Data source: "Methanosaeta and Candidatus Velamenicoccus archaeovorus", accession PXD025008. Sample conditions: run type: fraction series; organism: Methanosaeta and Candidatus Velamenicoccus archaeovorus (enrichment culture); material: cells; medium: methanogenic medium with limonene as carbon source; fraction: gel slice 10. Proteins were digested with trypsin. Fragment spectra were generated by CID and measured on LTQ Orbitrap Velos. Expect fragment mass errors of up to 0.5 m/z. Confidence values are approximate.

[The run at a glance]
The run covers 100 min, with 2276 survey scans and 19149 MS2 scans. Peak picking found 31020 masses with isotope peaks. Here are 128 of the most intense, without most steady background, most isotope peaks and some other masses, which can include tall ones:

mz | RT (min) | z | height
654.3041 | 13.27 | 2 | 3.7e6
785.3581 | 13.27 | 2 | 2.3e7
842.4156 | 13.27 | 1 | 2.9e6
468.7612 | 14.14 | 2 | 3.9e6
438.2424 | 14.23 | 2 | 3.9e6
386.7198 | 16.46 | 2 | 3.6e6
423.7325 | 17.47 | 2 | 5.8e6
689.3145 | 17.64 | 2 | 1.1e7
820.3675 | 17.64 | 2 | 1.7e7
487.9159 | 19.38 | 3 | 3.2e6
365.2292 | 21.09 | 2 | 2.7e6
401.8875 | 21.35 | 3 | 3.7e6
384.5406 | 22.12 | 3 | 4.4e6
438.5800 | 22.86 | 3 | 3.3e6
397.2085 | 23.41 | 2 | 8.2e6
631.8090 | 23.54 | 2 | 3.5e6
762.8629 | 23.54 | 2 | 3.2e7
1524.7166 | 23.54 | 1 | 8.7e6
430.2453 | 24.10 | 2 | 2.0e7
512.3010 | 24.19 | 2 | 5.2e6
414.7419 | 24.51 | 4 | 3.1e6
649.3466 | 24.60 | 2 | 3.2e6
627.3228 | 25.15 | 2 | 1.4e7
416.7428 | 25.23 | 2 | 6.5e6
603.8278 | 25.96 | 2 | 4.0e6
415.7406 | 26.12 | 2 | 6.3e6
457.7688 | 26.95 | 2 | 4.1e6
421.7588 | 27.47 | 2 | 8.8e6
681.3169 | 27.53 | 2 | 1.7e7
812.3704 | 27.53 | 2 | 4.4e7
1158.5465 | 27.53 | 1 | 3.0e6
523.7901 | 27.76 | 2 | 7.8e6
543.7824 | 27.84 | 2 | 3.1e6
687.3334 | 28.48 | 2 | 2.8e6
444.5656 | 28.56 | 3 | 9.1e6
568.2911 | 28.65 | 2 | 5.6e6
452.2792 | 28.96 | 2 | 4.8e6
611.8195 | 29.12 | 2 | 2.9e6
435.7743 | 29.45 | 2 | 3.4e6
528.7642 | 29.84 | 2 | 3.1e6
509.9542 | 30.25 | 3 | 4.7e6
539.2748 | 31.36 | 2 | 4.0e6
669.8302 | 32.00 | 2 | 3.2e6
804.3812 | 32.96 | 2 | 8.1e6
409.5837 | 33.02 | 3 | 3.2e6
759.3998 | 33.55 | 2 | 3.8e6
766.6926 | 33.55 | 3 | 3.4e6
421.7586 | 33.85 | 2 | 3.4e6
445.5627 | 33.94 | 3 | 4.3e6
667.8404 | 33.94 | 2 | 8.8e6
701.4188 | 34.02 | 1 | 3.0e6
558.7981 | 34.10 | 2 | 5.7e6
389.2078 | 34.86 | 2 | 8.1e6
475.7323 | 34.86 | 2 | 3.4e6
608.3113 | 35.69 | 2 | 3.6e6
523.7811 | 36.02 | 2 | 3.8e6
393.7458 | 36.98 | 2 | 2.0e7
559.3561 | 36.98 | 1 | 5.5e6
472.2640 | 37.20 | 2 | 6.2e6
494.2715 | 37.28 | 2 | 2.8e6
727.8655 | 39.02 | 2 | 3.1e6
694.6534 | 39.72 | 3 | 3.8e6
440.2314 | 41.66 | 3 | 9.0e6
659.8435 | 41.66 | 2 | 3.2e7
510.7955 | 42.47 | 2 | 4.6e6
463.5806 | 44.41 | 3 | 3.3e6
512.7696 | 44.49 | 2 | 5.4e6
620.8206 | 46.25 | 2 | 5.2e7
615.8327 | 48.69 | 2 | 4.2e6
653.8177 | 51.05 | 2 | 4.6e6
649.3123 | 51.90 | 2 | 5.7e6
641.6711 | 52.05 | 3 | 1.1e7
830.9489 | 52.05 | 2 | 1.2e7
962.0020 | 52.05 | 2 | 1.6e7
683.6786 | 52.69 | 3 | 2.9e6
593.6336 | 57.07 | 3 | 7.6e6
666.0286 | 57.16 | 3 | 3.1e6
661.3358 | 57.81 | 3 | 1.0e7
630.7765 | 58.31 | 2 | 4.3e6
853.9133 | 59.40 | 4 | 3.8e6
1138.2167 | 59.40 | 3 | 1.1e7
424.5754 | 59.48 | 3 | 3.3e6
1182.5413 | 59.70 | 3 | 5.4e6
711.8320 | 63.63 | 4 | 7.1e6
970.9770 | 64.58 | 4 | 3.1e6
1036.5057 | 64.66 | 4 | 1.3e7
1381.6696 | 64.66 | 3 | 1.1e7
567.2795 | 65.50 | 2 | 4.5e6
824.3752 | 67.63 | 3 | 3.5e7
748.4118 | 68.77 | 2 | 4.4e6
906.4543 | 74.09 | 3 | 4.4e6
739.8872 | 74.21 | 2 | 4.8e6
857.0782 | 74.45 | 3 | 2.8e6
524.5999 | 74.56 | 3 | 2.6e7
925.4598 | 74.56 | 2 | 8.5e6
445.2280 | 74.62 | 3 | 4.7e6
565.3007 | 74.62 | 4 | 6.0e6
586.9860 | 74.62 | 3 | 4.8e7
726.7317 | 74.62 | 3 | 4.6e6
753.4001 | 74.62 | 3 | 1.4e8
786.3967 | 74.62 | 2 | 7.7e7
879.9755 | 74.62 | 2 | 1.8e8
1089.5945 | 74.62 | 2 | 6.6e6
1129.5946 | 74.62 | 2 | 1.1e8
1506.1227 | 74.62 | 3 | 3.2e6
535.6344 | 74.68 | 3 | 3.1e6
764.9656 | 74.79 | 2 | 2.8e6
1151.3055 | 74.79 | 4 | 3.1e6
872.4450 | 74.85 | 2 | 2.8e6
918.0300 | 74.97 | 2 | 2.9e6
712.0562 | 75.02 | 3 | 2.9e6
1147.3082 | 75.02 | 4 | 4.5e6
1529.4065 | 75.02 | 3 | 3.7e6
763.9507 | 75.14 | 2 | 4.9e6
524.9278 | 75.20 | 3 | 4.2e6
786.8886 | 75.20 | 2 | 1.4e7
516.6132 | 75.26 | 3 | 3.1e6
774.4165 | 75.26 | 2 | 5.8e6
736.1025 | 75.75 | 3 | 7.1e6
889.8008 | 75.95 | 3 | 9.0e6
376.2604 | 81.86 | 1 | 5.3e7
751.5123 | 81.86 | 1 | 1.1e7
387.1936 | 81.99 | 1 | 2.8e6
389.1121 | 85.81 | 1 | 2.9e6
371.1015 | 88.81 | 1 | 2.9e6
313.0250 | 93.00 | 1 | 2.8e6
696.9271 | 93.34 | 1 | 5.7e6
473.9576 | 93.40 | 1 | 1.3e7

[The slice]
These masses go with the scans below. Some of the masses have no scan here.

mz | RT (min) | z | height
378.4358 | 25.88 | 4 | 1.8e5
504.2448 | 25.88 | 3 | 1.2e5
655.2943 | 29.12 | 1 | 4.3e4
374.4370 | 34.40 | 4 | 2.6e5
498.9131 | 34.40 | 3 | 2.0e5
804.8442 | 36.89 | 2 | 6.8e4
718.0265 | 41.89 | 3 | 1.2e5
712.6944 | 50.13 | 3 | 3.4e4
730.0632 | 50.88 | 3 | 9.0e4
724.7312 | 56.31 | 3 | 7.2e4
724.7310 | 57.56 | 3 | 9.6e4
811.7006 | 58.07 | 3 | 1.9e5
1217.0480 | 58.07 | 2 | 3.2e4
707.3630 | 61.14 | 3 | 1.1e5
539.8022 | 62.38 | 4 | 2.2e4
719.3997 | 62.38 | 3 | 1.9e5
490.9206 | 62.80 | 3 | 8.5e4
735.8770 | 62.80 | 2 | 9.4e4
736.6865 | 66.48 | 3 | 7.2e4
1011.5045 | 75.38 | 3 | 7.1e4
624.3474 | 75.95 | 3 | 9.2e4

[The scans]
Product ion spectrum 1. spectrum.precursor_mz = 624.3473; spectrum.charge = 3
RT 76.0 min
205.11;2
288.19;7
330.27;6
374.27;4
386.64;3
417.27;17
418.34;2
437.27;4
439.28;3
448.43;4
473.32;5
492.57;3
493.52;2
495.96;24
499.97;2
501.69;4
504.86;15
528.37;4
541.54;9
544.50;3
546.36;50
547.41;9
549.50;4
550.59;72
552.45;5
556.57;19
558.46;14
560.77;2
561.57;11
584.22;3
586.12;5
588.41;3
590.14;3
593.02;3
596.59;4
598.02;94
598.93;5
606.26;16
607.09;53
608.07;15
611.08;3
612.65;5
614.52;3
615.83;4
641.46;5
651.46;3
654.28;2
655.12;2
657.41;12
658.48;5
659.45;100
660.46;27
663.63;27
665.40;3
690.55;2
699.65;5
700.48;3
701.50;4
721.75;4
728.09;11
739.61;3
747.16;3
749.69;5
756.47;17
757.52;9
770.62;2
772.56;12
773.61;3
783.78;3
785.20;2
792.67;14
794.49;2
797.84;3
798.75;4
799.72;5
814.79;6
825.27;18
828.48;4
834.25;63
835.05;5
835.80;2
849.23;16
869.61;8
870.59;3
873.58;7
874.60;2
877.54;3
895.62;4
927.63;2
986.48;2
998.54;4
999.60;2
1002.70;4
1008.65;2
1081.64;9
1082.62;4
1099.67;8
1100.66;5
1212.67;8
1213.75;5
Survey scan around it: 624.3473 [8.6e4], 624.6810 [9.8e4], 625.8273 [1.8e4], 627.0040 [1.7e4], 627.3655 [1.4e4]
Assigned peaks: y5 (659.45), b11-H2O^2+ (598.02), b10^2+ (550.59), y14^2+ (834.25), b11^2+ (607.09), y4 (546.36), b12^2+ (663.63), y5 isotope (660.46), y14-H2O^2+ (825.27), b7 (756.47), y3 (417.27), b15^2+ (849.23), y9^2+ (558.46), b14^2+ (792.67), b6 (657.41), y6 (772.56), b13^2+ (728.09), b10-H2O^2+ (541.54), y4 isotope (547.41), b7 isotope (757.52), b10-H2O (1081.64), b10 (1099.67), b11 (1212.67), b8 (869.61), y2 (288.19), y7 (873.58), b11 isotope (1213.75), b10 isotope (1100.66), b6 isotope (658.48), y5-H2O (641.46), y4-H2O (528.37), b9 (998.54), y8 (1002.70), b8 isotope (870.59), y6 isotope (773.61), y3 isotope (418.34), y7 isotope (874.60), b2 (205.11), b9 isotope (999.60)
Likeliest peptide: GFPQNLVIETILEEIR
Est. probability: 99%
Alternatives: none found

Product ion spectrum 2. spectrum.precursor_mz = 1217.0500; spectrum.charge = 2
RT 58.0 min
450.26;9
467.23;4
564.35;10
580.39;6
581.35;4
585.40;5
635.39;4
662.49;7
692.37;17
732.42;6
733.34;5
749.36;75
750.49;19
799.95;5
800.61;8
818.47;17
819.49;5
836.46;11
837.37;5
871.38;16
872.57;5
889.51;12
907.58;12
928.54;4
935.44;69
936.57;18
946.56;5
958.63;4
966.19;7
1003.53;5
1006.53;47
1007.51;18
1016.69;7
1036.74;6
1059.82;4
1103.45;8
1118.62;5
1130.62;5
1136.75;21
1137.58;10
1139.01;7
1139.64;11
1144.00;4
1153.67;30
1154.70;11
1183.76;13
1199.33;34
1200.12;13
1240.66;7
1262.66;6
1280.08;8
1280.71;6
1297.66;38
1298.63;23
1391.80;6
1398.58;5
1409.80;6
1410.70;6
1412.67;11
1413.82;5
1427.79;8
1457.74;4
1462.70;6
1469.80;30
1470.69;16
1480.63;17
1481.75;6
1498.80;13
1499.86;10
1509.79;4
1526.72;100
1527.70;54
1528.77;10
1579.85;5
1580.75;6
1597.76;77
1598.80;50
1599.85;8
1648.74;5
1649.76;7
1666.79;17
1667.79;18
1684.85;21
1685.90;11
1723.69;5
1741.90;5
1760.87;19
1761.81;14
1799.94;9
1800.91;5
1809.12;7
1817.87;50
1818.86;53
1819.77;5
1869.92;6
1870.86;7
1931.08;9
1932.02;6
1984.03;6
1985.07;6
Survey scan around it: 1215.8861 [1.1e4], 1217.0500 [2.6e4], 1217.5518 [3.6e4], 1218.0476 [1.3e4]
Assigned peaks: y16 (1526.72), y17 (1597.76), y8 (749.36), y9 (935.44), y16 isotope (1527.70), y19 isotope (1818.86), y19 (1817.87), y17 isotope (1598.80), y10 (1006.53), y13 (1297.66), y15 (1469.80), y11 (1153.67), y13 isotope (1298.63), b13 (1136.75), b18 (1684.85), y8 isotope (750.49), y18 (1760.87), b18-H2O isotope (1667.79), y10 isotope (1007.51), b9-H2O (818.47), b18-H2O (1666.79), y7 (692.37), y15 isotope (1470.69), y18 isotope (1761.81), b17 (1498.80), b10-H2O (889.51), b10 (907.58), y11 isotope (1154.70), b18 isotope (1685.90), b9 (836.46), y14 (1412.67), y5 (564.35), b17 isotope (1499.86), b13 isotope (1137.58), y20 (1931.08), y4 (450.26), y19-H2O (1799.94), b16 (1427.79), y20^2+ (966.19), y12 (1240.66), y24^2+ (1139.01), y21^2+ (1016.69), b21 isotope (1870.86), b22 (1984.03), b16-H2O (1409.80), y20 isotope (1932.02), y8-NH3 (732.42), b21 (1869.92), b16-H2O isotope (1410.70), y17-NH3 (1580.75), b22 isotope (1985.07), b15-H2O (1262.66), b9 isotope (837.37), b19 (1741.90), b11-H2O (946.56), b12-H2O (1003.53), y14 isotope (1413.82), b13-H2O (1118.62), y17-H2O (1579.85), y6 (635.39), y16-NH3 (1509.79)
Likeliest peptide: GVASSTLGYAGGDGSFAWGGANSMGR
Est. probability: 99%
Alternatives: none found

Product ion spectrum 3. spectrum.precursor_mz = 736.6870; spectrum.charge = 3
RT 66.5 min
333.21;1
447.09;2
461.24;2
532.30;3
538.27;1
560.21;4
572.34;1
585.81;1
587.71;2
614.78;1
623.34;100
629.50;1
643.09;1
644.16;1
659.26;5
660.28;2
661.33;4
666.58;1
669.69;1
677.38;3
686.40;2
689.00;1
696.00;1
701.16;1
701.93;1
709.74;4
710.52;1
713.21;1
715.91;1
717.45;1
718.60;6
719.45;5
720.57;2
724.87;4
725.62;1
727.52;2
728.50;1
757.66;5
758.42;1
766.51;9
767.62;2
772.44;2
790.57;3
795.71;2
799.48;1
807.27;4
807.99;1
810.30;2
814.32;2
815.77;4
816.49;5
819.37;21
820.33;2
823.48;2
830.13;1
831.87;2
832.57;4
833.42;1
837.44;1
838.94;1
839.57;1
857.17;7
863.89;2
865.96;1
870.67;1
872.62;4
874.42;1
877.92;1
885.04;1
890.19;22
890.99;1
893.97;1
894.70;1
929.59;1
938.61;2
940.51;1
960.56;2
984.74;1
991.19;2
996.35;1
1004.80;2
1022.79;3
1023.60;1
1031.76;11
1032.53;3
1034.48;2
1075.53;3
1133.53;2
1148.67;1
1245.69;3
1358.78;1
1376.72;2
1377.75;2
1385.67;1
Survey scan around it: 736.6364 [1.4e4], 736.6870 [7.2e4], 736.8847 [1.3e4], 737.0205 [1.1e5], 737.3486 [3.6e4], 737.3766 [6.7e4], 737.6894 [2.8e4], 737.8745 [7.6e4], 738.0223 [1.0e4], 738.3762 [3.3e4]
Assigned peaks: b19^2+ (1031.76), y14^2+ (766.51), y6 (718.60), y7 (832.57), y16^2+ (872.62), y13^2+ (709.74), b7 (790.57), y5 (532.30), b19-H2O^2+ (1022.79), y10 (1075.53), b6 (677.38), b17^2+ (938.61), y18^2+ (1004.80), y9 (960.56), y7 isotope (833.42)
Likeliest peptide: EATYLVIDEVDGANWAQGEK
Est. probability: 99%
Alternatives: none found

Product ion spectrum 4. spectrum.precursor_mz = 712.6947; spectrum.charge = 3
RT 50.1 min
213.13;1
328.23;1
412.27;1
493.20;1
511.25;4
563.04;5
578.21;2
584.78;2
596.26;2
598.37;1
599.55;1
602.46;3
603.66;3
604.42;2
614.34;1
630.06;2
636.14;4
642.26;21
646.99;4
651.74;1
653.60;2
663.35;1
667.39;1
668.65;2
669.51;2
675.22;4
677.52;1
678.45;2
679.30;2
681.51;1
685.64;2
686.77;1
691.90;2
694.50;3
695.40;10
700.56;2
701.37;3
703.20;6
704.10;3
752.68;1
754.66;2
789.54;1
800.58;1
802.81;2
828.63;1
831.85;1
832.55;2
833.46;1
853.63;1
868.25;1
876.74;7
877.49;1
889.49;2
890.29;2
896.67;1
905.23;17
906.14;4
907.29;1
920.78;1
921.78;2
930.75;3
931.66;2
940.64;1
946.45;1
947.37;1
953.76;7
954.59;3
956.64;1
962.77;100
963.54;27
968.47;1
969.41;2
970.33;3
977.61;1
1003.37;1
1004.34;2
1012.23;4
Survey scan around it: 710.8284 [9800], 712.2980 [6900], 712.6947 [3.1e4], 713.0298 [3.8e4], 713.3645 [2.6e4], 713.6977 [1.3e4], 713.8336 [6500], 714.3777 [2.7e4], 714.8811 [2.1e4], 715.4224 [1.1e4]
Assigned peaks: y18^2+ (962.77), y18^3+ (642.26), y17^2+ (905.23), y18-H2O^2+ (953.76), y16^2+ (876.74), y19^2+ (1012.23), y6 (602.46), b9 (930.75), y8 (832.55), b9 isotope (931.66), y8 isotope (833.46)
Likeliest peptide: LVDGPM[Oxidation]AMVFVKDDPVATSK
Est. probability: 50%
Alternatives: LVDGPMAM[Oxidation]VFVKDDPVATSK (confidence 50%)

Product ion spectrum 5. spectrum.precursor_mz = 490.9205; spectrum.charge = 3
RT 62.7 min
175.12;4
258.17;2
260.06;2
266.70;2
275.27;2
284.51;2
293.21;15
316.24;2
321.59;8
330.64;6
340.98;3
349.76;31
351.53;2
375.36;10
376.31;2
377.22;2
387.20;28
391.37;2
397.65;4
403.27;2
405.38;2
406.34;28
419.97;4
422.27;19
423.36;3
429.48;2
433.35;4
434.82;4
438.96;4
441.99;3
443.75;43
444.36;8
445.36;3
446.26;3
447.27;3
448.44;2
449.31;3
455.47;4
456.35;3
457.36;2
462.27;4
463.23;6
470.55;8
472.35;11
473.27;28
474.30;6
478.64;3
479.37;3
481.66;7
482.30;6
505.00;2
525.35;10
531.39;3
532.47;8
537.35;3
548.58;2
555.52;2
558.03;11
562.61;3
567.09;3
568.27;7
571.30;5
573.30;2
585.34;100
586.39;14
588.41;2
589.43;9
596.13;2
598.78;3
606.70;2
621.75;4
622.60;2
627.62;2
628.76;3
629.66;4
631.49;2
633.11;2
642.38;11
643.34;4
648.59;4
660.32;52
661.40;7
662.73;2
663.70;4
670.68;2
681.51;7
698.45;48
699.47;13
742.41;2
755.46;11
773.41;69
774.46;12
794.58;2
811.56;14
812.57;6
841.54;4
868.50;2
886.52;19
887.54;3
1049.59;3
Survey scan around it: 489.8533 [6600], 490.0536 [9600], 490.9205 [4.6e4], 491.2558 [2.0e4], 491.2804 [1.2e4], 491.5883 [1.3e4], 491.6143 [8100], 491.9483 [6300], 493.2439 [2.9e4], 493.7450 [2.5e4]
Assigned peaks: y4 (585.34), b8 (773.41), b7 (660.32), y5 (698.45), b9^2+ (443.75), y5^2+ (349.76), b8^2+ (387.20), y6^2+ (406.34), y3 (422.27), b9 (886.52), y4^2+ (293.21), y4 isotope (586.39), y6 (811.56), y5 isotope (699.47), b8 isotope (774.46), b7-H2O (642.38), b8-H2O (755.46), b10^2+ (525.35), b6 (589.43), b7 isotope (661.40), y6 isotope (812.57), b6-H2O (571.30), b7-H2O isotope (643.34), b9 isotope (887.54), b10 (1049.59), y3 isotope (423.36), y2 (275.27), b3 (260.06)
Likeliest peptide: SGDLDTALIYFQK
Est. probability: 99%
Alternatives: none found

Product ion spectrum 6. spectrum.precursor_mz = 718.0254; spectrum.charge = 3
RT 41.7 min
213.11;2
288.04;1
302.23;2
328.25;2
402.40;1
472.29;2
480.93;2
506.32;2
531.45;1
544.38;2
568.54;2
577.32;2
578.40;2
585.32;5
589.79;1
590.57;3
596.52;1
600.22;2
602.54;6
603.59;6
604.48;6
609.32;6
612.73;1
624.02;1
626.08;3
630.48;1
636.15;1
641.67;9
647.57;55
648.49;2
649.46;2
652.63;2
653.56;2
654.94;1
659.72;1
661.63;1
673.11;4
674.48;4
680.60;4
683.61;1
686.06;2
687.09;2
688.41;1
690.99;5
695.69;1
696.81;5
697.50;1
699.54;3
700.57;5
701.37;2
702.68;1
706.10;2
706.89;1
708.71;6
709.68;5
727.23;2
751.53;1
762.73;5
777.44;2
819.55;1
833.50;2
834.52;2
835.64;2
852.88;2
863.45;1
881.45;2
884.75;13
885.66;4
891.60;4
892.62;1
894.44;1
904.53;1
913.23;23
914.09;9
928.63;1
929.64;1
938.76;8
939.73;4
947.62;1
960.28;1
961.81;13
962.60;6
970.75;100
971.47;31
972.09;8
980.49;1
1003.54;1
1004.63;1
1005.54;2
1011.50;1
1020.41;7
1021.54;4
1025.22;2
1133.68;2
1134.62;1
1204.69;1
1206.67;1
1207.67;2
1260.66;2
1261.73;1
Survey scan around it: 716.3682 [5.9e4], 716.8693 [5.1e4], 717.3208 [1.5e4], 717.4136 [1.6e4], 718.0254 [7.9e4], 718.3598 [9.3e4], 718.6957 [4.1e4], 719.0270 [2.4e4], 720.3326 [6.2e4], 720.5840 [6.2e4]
Assigned peaks: y18^2+ (970.75), y18^3+ (647.57), y17^2+ (913.23), y16^2+ (884.75), y18-H2O^2+ or y18-NH3^2+ (961.81), y18-H2O^3+ or y18-NH3^3+ (641.67), y6 (602.54), y14^2+ (762.73), y6-NH3 (585.32), b3 (328.25), y9^2+ (480.93)
Likeliest peptide: LVDGPM[Oxidation]AM[Oxidation]VFVKDDPVATSK
Est. probability: 99%
Alternatives: none found

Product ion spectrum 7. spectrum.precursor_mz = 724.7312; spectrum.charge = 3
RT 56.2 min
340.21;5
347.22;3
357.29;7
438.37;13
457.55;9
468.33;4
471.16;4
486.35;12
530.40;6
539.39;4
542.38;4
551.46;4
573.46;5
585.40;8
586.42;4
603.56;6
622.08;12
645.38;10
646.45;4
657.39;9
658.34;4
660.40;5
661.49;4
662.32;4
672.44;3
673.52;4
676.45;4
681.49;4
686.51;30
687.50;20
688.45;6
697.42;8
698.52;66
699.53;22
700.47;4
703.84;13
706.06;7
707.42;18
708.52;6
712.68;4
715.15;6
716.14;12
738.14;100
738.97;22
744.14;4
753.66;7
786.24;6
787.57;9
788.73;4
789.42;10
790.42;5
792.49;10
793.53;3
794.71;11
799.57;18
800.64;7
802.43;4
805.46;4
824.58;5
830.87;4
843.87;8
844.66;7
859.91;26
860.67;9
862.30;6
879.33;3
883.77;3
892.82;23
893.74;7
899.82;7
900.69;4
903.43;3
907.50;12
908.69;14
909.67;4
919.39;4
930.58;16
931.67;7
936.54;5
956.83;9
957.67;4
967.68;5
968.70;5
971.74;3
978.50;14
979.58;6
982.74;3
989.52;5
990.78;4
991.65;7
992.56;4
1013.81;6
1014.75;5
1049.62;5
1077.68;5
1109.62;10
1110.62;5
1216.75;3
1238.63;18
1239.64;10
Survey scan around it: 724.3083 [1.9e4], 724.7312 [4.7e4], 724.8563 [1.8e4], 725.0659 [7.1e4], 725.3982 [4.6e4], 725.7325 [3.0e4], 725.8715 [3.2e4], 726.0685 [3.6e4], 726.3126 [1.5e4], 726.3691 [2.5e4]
Assigned peaks: y13^2+ (738.14), b6 (698.52), y6 (686.51), y16^2+ (892.82), b6 isotope (699.53), y7 (799.57), y8 (930.58), b16^2+ (908.69), y4 or b4 (486.35), b11^2+ (622.08), y14^2+ or b14^2+ (794.71), y17^2+ or b17^2+ (956.83), y7 isotope (800.64), y3 (357.29), y8 isotope (931.67), b9 (967.68), b6-NH3 (681.49)
Likeliest peptide: FLKPVIPGDQM[Oxidation]MITVEPIK
Est. probability: 98%
Alternatives: none found

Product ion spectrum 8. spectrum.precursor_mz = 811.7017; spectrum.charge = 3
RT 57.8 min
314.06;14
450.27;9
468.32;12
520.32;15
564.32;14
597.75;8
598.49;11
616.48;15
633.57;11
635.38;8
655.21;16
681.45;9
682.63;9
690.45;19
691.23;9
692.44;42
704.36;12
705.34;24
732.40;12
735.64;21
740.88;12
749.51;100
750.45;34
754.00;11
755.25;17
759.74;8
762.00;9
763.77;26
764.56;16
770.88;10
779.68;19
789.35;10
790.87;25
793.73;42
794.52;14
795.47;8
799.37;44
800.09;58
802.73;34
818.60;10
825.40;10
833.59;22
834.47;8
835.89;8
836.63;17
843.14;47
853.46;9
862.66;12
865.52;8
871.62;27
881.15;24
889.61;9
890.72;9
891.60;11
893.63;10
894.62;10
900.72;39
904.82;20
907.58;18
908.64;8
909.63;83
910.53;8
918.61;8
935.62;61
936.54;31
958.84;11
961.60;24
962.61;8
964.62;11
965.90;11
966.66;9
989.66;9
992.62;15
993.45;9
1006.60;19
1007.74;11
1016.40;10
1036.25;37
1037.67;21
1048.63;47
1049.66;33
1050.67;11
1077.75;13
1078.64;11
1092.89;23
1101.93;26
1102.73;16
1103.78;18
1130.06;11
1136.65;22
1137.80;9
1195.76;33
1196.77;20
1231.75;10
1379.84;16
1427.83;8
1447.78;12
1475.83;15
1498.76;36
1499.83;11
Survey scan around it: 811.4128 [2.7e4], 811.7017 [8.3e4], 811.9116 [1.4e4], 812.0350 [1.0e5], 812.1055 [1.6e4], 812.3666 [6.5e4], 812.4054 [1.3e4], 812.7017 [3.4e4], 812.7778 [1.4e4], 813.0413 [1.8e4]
Same neutral mass as scan 2, at another charge and at about the same time. Recurring here: that scan's b16, b17, y4, y5, y6, y7, y8 and y10.
Assigned peaks: y8 (749.51), y19^2+ (909.63), y9 or b21^2+ (935.62), b18^2+ (843.14), y17^2+ (799.37), y7 (692.44), b23^2+ (1036.25), b17 (1498.76), y8 isotope (750.45), b19^2+ (871.62), b24^2+ (1101.93), y18^2+ (881.15), b13 (1136.65), y15^2+ (735.64), y10 (1006.60), y23^2+ (1103.78), b10 (907.58), b9 (836.63), b22^2+ (992.62), b7 (616.48), y5 (564.32), y8-NH3 (732.40), b7-H2O (598.49), b17 isotope (1499.83), b11 (964.62), b25^2+ or y24-H2O^2+ (1130.06), y10 isotope (1007.74), b9-H2O (818.60), y4 (450.27), b10-H2O (889.61), b13 isotope (1137.80), y6 (635.38), b16 (1427.83), b10 isotope (908.64)
Likeliest peptide: GVASSTLGYAGGDGSFAWGGANSMGR
Est. probability: 99%
Alternatives: none found

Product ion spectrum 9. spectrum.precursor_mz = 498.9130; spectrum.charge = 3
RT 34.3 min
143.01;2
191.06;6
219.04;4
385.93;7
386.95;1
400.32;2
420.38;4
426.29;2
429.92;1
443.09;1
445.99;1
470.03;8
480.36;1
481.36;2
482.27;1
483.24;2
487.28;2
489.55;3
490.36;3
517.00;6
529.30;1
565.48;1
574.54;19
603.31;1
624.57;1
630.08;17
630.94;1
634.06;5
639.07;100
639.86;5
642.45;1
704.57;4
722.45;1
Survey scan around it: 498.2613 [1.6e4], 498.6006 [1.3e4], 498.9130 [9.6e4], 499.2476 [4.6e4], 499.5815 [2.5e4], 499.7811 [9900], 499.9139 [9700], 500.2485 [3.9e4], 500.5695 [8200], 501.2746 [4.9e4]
Assigned peaks: y10^2+ (639.07), y9^2+ (574.54), y10-H2O^2+ (630.08), y11^3+ (470.03), y6^2+ (385.93), y8^2+ (517.00), a2 (191.06), y11^2+ (704.57), b2 (219.04), y10^3+ (426.29)
Likeliest peptide: SMEDFDKLEKPR
Est. probability: 99%
Alternatives: none found

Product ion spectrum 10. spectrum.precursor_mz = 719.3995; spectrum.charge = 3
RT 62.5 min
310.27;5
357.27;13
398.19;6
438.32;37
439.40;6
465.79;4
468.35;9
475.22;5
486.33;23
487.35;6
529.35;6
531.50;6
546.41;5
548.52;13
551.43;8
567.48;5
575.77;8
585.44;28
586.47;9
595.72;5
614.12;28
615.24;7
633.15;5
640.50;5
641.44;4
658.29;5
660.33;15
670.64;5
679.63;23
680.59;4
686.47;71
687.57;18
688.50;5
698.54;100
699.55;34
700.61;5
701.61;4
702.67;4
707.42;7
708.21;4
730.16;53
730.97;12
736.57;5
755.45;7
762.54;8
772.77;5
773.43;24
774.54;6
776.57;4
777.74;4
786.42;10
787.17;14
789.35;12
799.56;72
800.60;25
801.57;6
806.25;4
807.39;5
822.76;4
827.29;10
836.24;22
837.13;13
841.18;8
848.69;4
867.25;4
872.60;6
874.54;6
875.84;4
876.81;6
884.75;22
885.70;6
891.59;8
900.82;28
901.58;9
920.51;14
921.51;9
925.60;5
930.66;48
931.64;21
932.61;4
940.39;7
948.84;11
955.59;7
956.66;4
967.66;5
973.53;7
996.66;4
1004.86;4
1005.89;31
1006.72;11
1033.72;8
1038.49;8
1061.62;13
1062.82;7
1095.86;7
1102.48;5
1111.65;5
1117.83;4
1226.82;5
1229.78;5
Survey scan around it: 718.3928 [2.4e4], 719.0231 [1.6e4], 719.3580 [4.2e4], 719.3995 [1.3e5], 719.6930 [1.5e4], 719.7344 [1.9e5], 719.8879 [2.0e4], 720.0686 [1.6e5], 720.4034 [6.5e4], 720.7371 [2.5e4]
Compared with scan 7, the neutral mass is about 16.00 Da lighter. Shared peaks include that scan's b6, b9, y3, y6, y7 and y8. Shifted by that mass, divided by the ion's charge: that scan's b11^2+ to 614.12, b16^2+ to 900.82, y13^2+ to 730.16, y16^2+ to 884.75.
Assigned peaks: b6 (698.54), y7 (799.56), y6 (686.47), y13^2+ (730.16), y8 (930.66), b6 isotope (699.55), b18^2+ (1005.89), b16^2+ (900.82), y5 or b5 (585.44), b11^2+ (614.12), y7 isotope (800.60), y4 or b4 (486.33), b12^2+ (679.63), y16^2+ (884.75), y15^2+ or b15^2+ (836.24), y8 isotope (931.64), y6 isotope (687.57), y9 (1061.62), y3 (357.27), b10^2+ (548.52), y17^2+ or b17^2+ (948.84), y14^2+ or b14^2+ (786.42), b4-H2O or y4-H2O (468.35), b16-H2O^2+ (891.59), y9 isotope (1062.82), y9^2+ (531.50), b11 (1226.82), b9 (967.66)
Likeliest peptide: FLKPVIPGDQMMITVEPIK
Est. probability: 99%
Alternatives: none found

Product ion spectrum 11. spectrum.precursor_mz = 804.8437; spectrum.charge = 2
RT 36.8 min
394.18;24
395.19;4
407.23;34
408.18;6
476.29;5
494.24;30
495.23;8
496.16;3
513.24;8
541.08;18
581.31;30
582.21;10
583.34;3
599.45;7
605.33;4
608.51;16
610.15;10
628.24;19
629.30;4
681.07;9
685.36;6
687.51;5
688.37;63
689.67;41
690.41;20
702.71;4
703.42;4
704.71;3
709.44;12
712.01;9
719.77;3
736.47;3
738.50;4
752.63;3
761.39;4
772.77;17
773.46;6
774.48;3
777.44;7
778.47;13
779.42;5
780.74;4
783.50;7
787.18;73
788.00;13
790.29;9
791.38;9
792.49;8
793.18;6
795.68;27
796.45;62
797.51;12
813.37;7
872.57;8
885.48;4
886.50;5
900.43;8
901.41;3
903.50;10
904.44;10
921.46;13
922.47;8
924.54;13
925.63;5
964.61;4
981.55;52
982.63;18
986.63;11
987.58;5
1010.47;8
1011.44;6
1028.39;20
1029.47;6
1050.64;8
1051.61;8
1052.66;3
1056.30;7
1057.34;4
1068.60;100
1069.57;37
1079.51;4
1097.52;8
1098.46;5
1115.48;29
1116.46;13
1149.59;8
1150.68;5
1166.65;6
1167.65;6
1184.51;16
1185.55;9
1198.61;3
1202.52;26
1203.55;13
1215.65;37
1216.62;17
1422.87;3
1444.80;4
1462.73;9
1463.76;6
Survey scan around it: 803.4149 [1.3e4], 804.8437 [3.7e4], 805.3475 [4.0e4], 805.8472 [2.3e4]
Assigned peaks: y10 (1068.60), y7 (796.45), y9 (981.55), y12^2+ (689.67), y10 isotope (1069.57), y11 (1215.65), y3 (407.23), y4 (494.24), y5 (581.31), b10 (1115.48), b11 (1202.52), b3 (394.18), b9 (1028.39), b5 (628.24), y9 isotope (982.63), y11 isotope (1216.62), b11-H2O (1184.51), y11^2+ (608.51), y8 (924.54), b10 isotope (1116.46), b11 isotope (1203.55), y7-H2O (778.47), y7 isotope (797.51), y6 (709.44), y5 isotope (582.21), b11-H2O isotope (1185.55), b13 (1462.73), b8 (900.43), b10-H2O (1097.52), y10-NH3 (1051.61), y4 isotope (495.23), b9-H2O (1010.47), a4 (513.24), b7 (813.37), b6 (685.36), b9 isotope (1029.47), b13 isotope (1463.76), y3 isotope (408.18), y8 isotope (925.63), y4-H2O (476.29), b5 isotope (629.30), b3 isotope (395.19), b8 isotope (901.41), y10-NH3 isotope (1052.66), y11-NH3 (1198.61)
Likeliest peptide: DDYFSGQSQSSPYK
Est. probability: 99%
Alternatives: none found

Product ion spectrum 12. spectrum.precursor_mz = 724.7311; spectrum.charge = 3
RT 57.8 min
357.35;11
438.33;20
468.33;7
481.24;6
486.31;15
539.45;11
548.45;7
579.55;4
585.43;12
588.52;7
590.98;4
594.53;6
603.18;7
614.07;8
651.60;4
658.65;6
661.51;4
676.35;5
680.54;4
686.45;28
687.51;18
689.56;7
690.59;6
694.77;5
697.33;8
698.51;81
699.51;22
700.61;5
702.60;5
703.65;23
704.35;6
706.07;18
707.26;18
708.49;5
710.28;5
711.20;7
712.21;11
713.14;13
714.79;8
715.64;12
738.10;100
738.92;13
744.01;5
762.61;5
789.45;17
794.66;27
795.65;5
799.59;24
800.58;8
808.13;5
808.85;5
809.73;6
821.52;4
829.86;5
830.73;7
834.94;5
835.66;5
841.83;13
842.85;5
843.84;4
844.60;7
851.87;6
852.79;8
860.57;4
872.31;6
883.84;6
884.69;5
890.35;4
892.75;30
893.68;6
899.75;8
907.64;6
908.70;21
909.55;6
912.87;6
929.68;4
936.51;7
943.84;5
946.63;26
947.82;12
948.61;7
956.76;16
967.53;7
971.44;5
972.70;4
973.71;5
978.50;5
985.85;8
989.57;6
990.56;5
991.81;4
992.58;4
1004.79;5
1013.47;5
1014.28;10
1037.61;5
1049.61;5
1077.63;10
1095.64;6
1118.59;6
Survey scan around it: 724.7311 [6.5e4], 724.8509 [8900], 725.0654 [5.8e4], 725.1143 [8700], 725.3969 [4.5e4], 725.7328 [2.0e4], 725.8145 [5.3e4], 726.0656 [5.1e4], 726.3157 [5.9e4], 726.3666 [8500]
The same precursor as scan 7, but 2 min later. A modification may sit on another residue here, which would move the fragments between the two sites. Recurring here: that scan's b6, b9, b16^2+, y3, y6, y7, y13^2+ and y16^2+.
Assigned peaks: y13^2+ (738.10), b6 (698.51), y16^2+ (892.75), y6 (686.45), y14^2+ or b14^2+ (794.66), y8 (946.63), y7 (799.59), b6 isotope (699.51), b16^2+ (908.70), y17^2+ (956.76), y4 or b4 (486.31), y5 or b5 (585.43), y8 isotope (947.82), y3 (357.35), y9^2+ or b10-H2O^2+ (539.45), y9 (1077.63), b11^2+ (614.07), y7 isotope (800.58), b9 (967.53), b10 (1095.64)
Likeliest peptide: FLKPVIPGDQMM[Oxidation]ITVEPIK
Est. probability: 95%
Alternatives: none found

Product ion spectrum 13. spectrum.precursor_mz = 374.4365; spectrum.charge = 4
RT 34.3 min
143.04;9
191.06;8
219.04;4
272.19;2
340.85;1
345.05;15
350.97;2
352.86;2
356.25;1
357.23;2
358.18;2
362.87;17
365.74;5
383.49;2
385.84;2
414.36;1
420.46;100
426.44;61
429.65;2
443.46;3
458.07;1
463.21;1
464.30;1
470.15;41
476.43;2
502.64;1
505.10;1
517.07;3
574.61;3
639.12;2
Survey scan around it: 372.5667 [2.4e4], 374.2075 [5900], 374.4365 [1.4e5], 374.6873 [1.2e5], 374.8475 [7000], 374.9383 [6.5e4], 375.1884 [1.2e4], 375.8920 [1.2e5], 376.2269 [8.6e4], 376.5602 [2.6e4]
The same neutral mass as scan 9, in a different charge state and at about the same time. Recurring here: scan 9's b2, y6^2+, y8^2+, y9^2+, y10^2+, y10^3+ and y11^3+.
Assigned peaks: y10-H2O^3+ (420.46), y10^3+ (426.44), y11^3+ (470.15), b6^2+ (362.87), y8^3+ (345.05), a2 (191.06), b2 (219.04), y9^2+ (574.61), y8^2+ (517.07), y7^2+ (443.46), y10^2+ (639.12), y6^2+ (385.84)
Likeliest peptide: SMEDFDKLEKPR
Est. probability: 99%
Alternatives: none found

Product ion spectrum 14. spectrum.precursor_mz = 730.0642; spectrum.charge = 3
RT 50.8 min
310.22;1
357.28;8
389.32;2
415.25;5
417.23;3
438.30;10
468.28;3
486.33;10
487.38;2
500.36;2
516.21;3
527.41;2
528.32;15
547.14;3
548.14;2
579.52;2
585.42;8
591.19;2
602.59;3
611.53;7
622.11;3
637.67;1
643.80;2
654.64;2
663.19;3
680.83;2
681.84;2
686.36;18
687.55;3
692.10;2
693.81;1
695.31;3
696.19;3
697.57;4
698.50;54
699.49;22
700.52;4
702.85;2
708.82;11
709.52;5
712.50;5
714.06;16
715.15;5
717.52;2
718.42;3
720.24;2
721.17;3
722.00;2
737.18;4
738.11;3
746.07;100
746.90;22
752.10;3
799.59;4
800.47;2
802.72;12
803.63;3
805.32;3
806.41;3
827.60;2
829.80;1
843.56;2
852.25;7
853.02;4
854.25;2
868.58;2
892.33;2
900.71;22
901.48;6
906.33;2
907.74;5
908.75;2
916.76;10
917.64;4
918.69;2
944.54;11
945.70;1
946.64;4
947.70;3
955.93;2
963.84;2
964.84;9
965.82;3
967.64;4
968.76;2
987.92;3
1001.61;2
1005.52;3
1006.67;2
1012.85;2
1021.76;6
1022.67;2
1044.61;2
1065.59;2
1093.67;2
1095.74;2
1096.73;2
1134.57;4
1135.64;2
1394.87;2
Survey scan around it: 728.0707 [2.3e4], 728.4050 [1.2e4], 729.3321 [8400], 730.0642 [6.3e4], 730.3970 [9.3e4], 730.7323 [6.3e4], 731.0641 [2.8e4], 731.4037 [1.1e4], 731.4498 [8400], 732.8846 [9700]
Against scan 7, the neutral mass is about 16.00 Da heavier. Recurring here: that scan's b6, b9, y3, y6 and y7. Shifted by that mass, divided by the ion's charge: scan 7's b16^2+ to 916.76, y8 to 946.64, y13^2+ to 746.07, y16^2+ to 900.71.
Assigned peaks: y13^2+ (746.07), b6 (698.50), b6 isotope (699.49), y16^2+ (900.71), y6 (686.36), y14^2+ or b14^2+ (802.72), b16^2+ (916.76), y4 or b4 (486.33), y17^2+ or b17^2+ (964.84), y3 (357.28), y10^2+ (611.53), y12^2+ (697.57), y7 (799.59), y8 (946.64), b9 (967.64), b13^2+ (752.10), y6 isotope (687.55), y8 isotope (947.70), y9 (1093.67), b3 (389.32), b9 isotope (968.76), y7 isotope (800.47)
Likeliest peptide: FLKPVIPGDQM[Oxidation]M[Oxidation]ITVEPIK
Est. probability: 99%
Alternatives: none found

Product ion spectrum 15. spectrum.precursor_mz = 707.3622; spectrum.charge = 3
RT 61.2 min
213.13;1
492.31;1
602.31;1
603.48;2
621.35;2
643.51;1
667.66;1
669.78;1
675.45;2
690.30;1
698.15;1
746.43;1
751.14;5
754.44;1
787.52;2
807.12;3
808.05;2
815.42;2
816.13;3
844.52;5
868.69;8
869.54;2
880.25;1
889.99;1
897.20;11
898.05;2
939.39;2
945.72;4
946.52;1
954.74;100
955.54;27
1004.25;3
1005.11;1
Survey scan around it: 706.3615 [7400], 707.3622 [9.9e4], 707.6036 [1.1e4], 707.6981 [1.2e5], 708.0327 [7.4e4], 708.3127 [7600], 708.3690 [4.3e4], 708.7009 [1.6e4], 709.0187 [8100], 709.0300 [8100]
Compared with scan 6, the neutral mass is about 31.99 Da lighter. Moved by the same mass, divided by the ion's charge: scan 6's y16^2+ to 868.69, y17^2+ to 897.20, y18^2+ to 954.74.
Assigned peaks: y18^2+ (954.74), y17^2+ (897.20), y16^2+ (868.69), b14-H2O^2+ (751.14), y19^2+ (1004.25), a8 (787.52)
Likeliest peptide: LVDGPMAMVFVKDDPVATSK
Est. probability: 90%
Alternatives: none found

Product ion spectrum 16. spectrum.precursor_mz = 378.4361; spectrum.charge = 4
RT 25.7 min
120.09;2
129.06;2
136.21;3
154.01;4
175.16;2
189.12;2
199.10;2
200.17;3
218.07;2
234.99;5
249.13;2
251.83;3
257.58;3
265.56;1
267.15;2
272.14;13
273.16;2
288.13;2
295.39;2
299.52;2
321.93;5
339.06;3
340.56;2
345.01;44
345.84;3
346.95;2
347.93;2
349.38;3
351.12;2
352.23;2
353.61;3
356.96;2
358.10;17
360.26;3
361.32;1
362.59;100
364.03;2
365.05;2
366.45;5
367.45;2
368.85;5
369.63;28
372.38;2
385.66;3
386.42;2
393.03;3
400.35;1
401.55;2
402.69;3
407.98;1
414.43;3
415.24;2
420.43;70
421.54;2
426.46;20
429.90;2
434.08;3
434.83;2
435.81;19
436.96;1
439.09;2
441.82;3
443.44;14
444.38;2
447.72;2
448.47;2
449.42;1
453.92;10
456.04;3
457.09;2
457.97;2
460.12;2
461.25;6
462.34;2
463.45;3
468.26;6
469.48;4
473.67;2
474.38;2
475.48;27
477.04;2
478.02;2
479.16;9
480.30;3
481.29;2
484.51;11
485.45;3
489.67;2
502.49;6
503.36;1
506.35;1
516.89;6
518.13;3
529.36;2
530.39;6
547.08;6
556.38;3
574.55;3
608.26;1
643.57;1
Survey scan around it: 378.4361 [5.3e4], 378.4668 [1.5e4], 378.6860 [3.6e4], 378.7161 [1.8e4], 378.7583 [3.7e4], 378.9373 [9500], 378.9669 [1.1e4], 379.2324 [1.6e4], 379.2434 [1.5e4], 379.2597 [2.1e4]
Compared with scan 13, the neutral mass is about 16.00 Da heavier. Shared peaks include scan 13's y7^2+ and y8^3+. Moved by the same mass, divided by the ion's charge: that scan's b2 to 234.99, y11^3+ to 475.48.
Assigned peaks: y10-H2O^3+ (420.43), y8^3+ (345.01), y11^3+ (475.48), y10^3+ or b7-H2O^2+ (426.46), y7^2+ (443.44), y2 (272.14), b4 (479.16), b2 (234.99), b4 isotope (480.30), imm(F) (120.09)
Likeliest peptide: SM[Oxidation]EDFDKLEKPR
Est. probability: 99%
Alternatives: none found

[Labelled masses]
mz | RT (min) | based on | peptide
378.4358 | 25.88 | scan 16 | SM[Oxidation]EDFDKLEKPR
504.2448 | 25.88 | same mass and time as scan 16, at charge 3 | SM[Oxidation]EDFDKLEKPR
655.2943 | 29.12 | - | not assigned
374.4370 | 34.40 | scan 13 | SMEDFDKLEKPR
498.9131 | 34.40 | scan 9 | SMEDFDKLEKPR
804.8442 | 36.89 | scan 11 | DDYFSGQSQSSPYK
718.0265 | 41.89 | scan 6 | LVDGPM[Oxidation]AM[Oxidation]VFVKDDPVATSK
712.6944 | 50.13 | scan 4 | LVDGPM[Oxidation]AMVFVKDDPVATSK (site uncertain)
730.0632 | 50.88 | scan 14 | FLKPVIPGDQM[Oxidation]M[Oxidation]ITVEPIK
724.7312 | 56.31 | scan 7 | FLKPVIPGDQM[Oxidation]MITVEPIK
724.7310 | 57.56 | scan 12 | FLKPVIPGDQMM[Oxidation]ITVEPIK
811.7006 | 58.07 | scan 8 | GVASSTLGYAGGDGSFAWGGANSMGR
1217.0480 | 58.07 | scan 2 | GVASSTLGYAGGDGSFAWGGANSMGR
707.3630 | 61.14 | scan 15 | LVDGPMAMVFVKDDPVATSK
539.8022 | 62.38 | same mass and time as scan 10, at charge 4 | FLKPVIPGDQMMITVEPIK
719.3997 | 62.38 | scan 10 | FLKPVIPGDQMMITVEPIK
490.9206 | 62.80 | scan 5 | SGDLDTALIYFQK
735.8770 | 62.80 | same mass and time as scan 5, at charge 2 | SGDLDTALIYFQK
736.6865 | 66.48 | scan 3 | EATYLVIDEVDGANWAQGEK
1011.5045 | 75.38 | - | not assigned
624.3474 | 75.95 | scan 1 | GFPQNLVIETILEEIR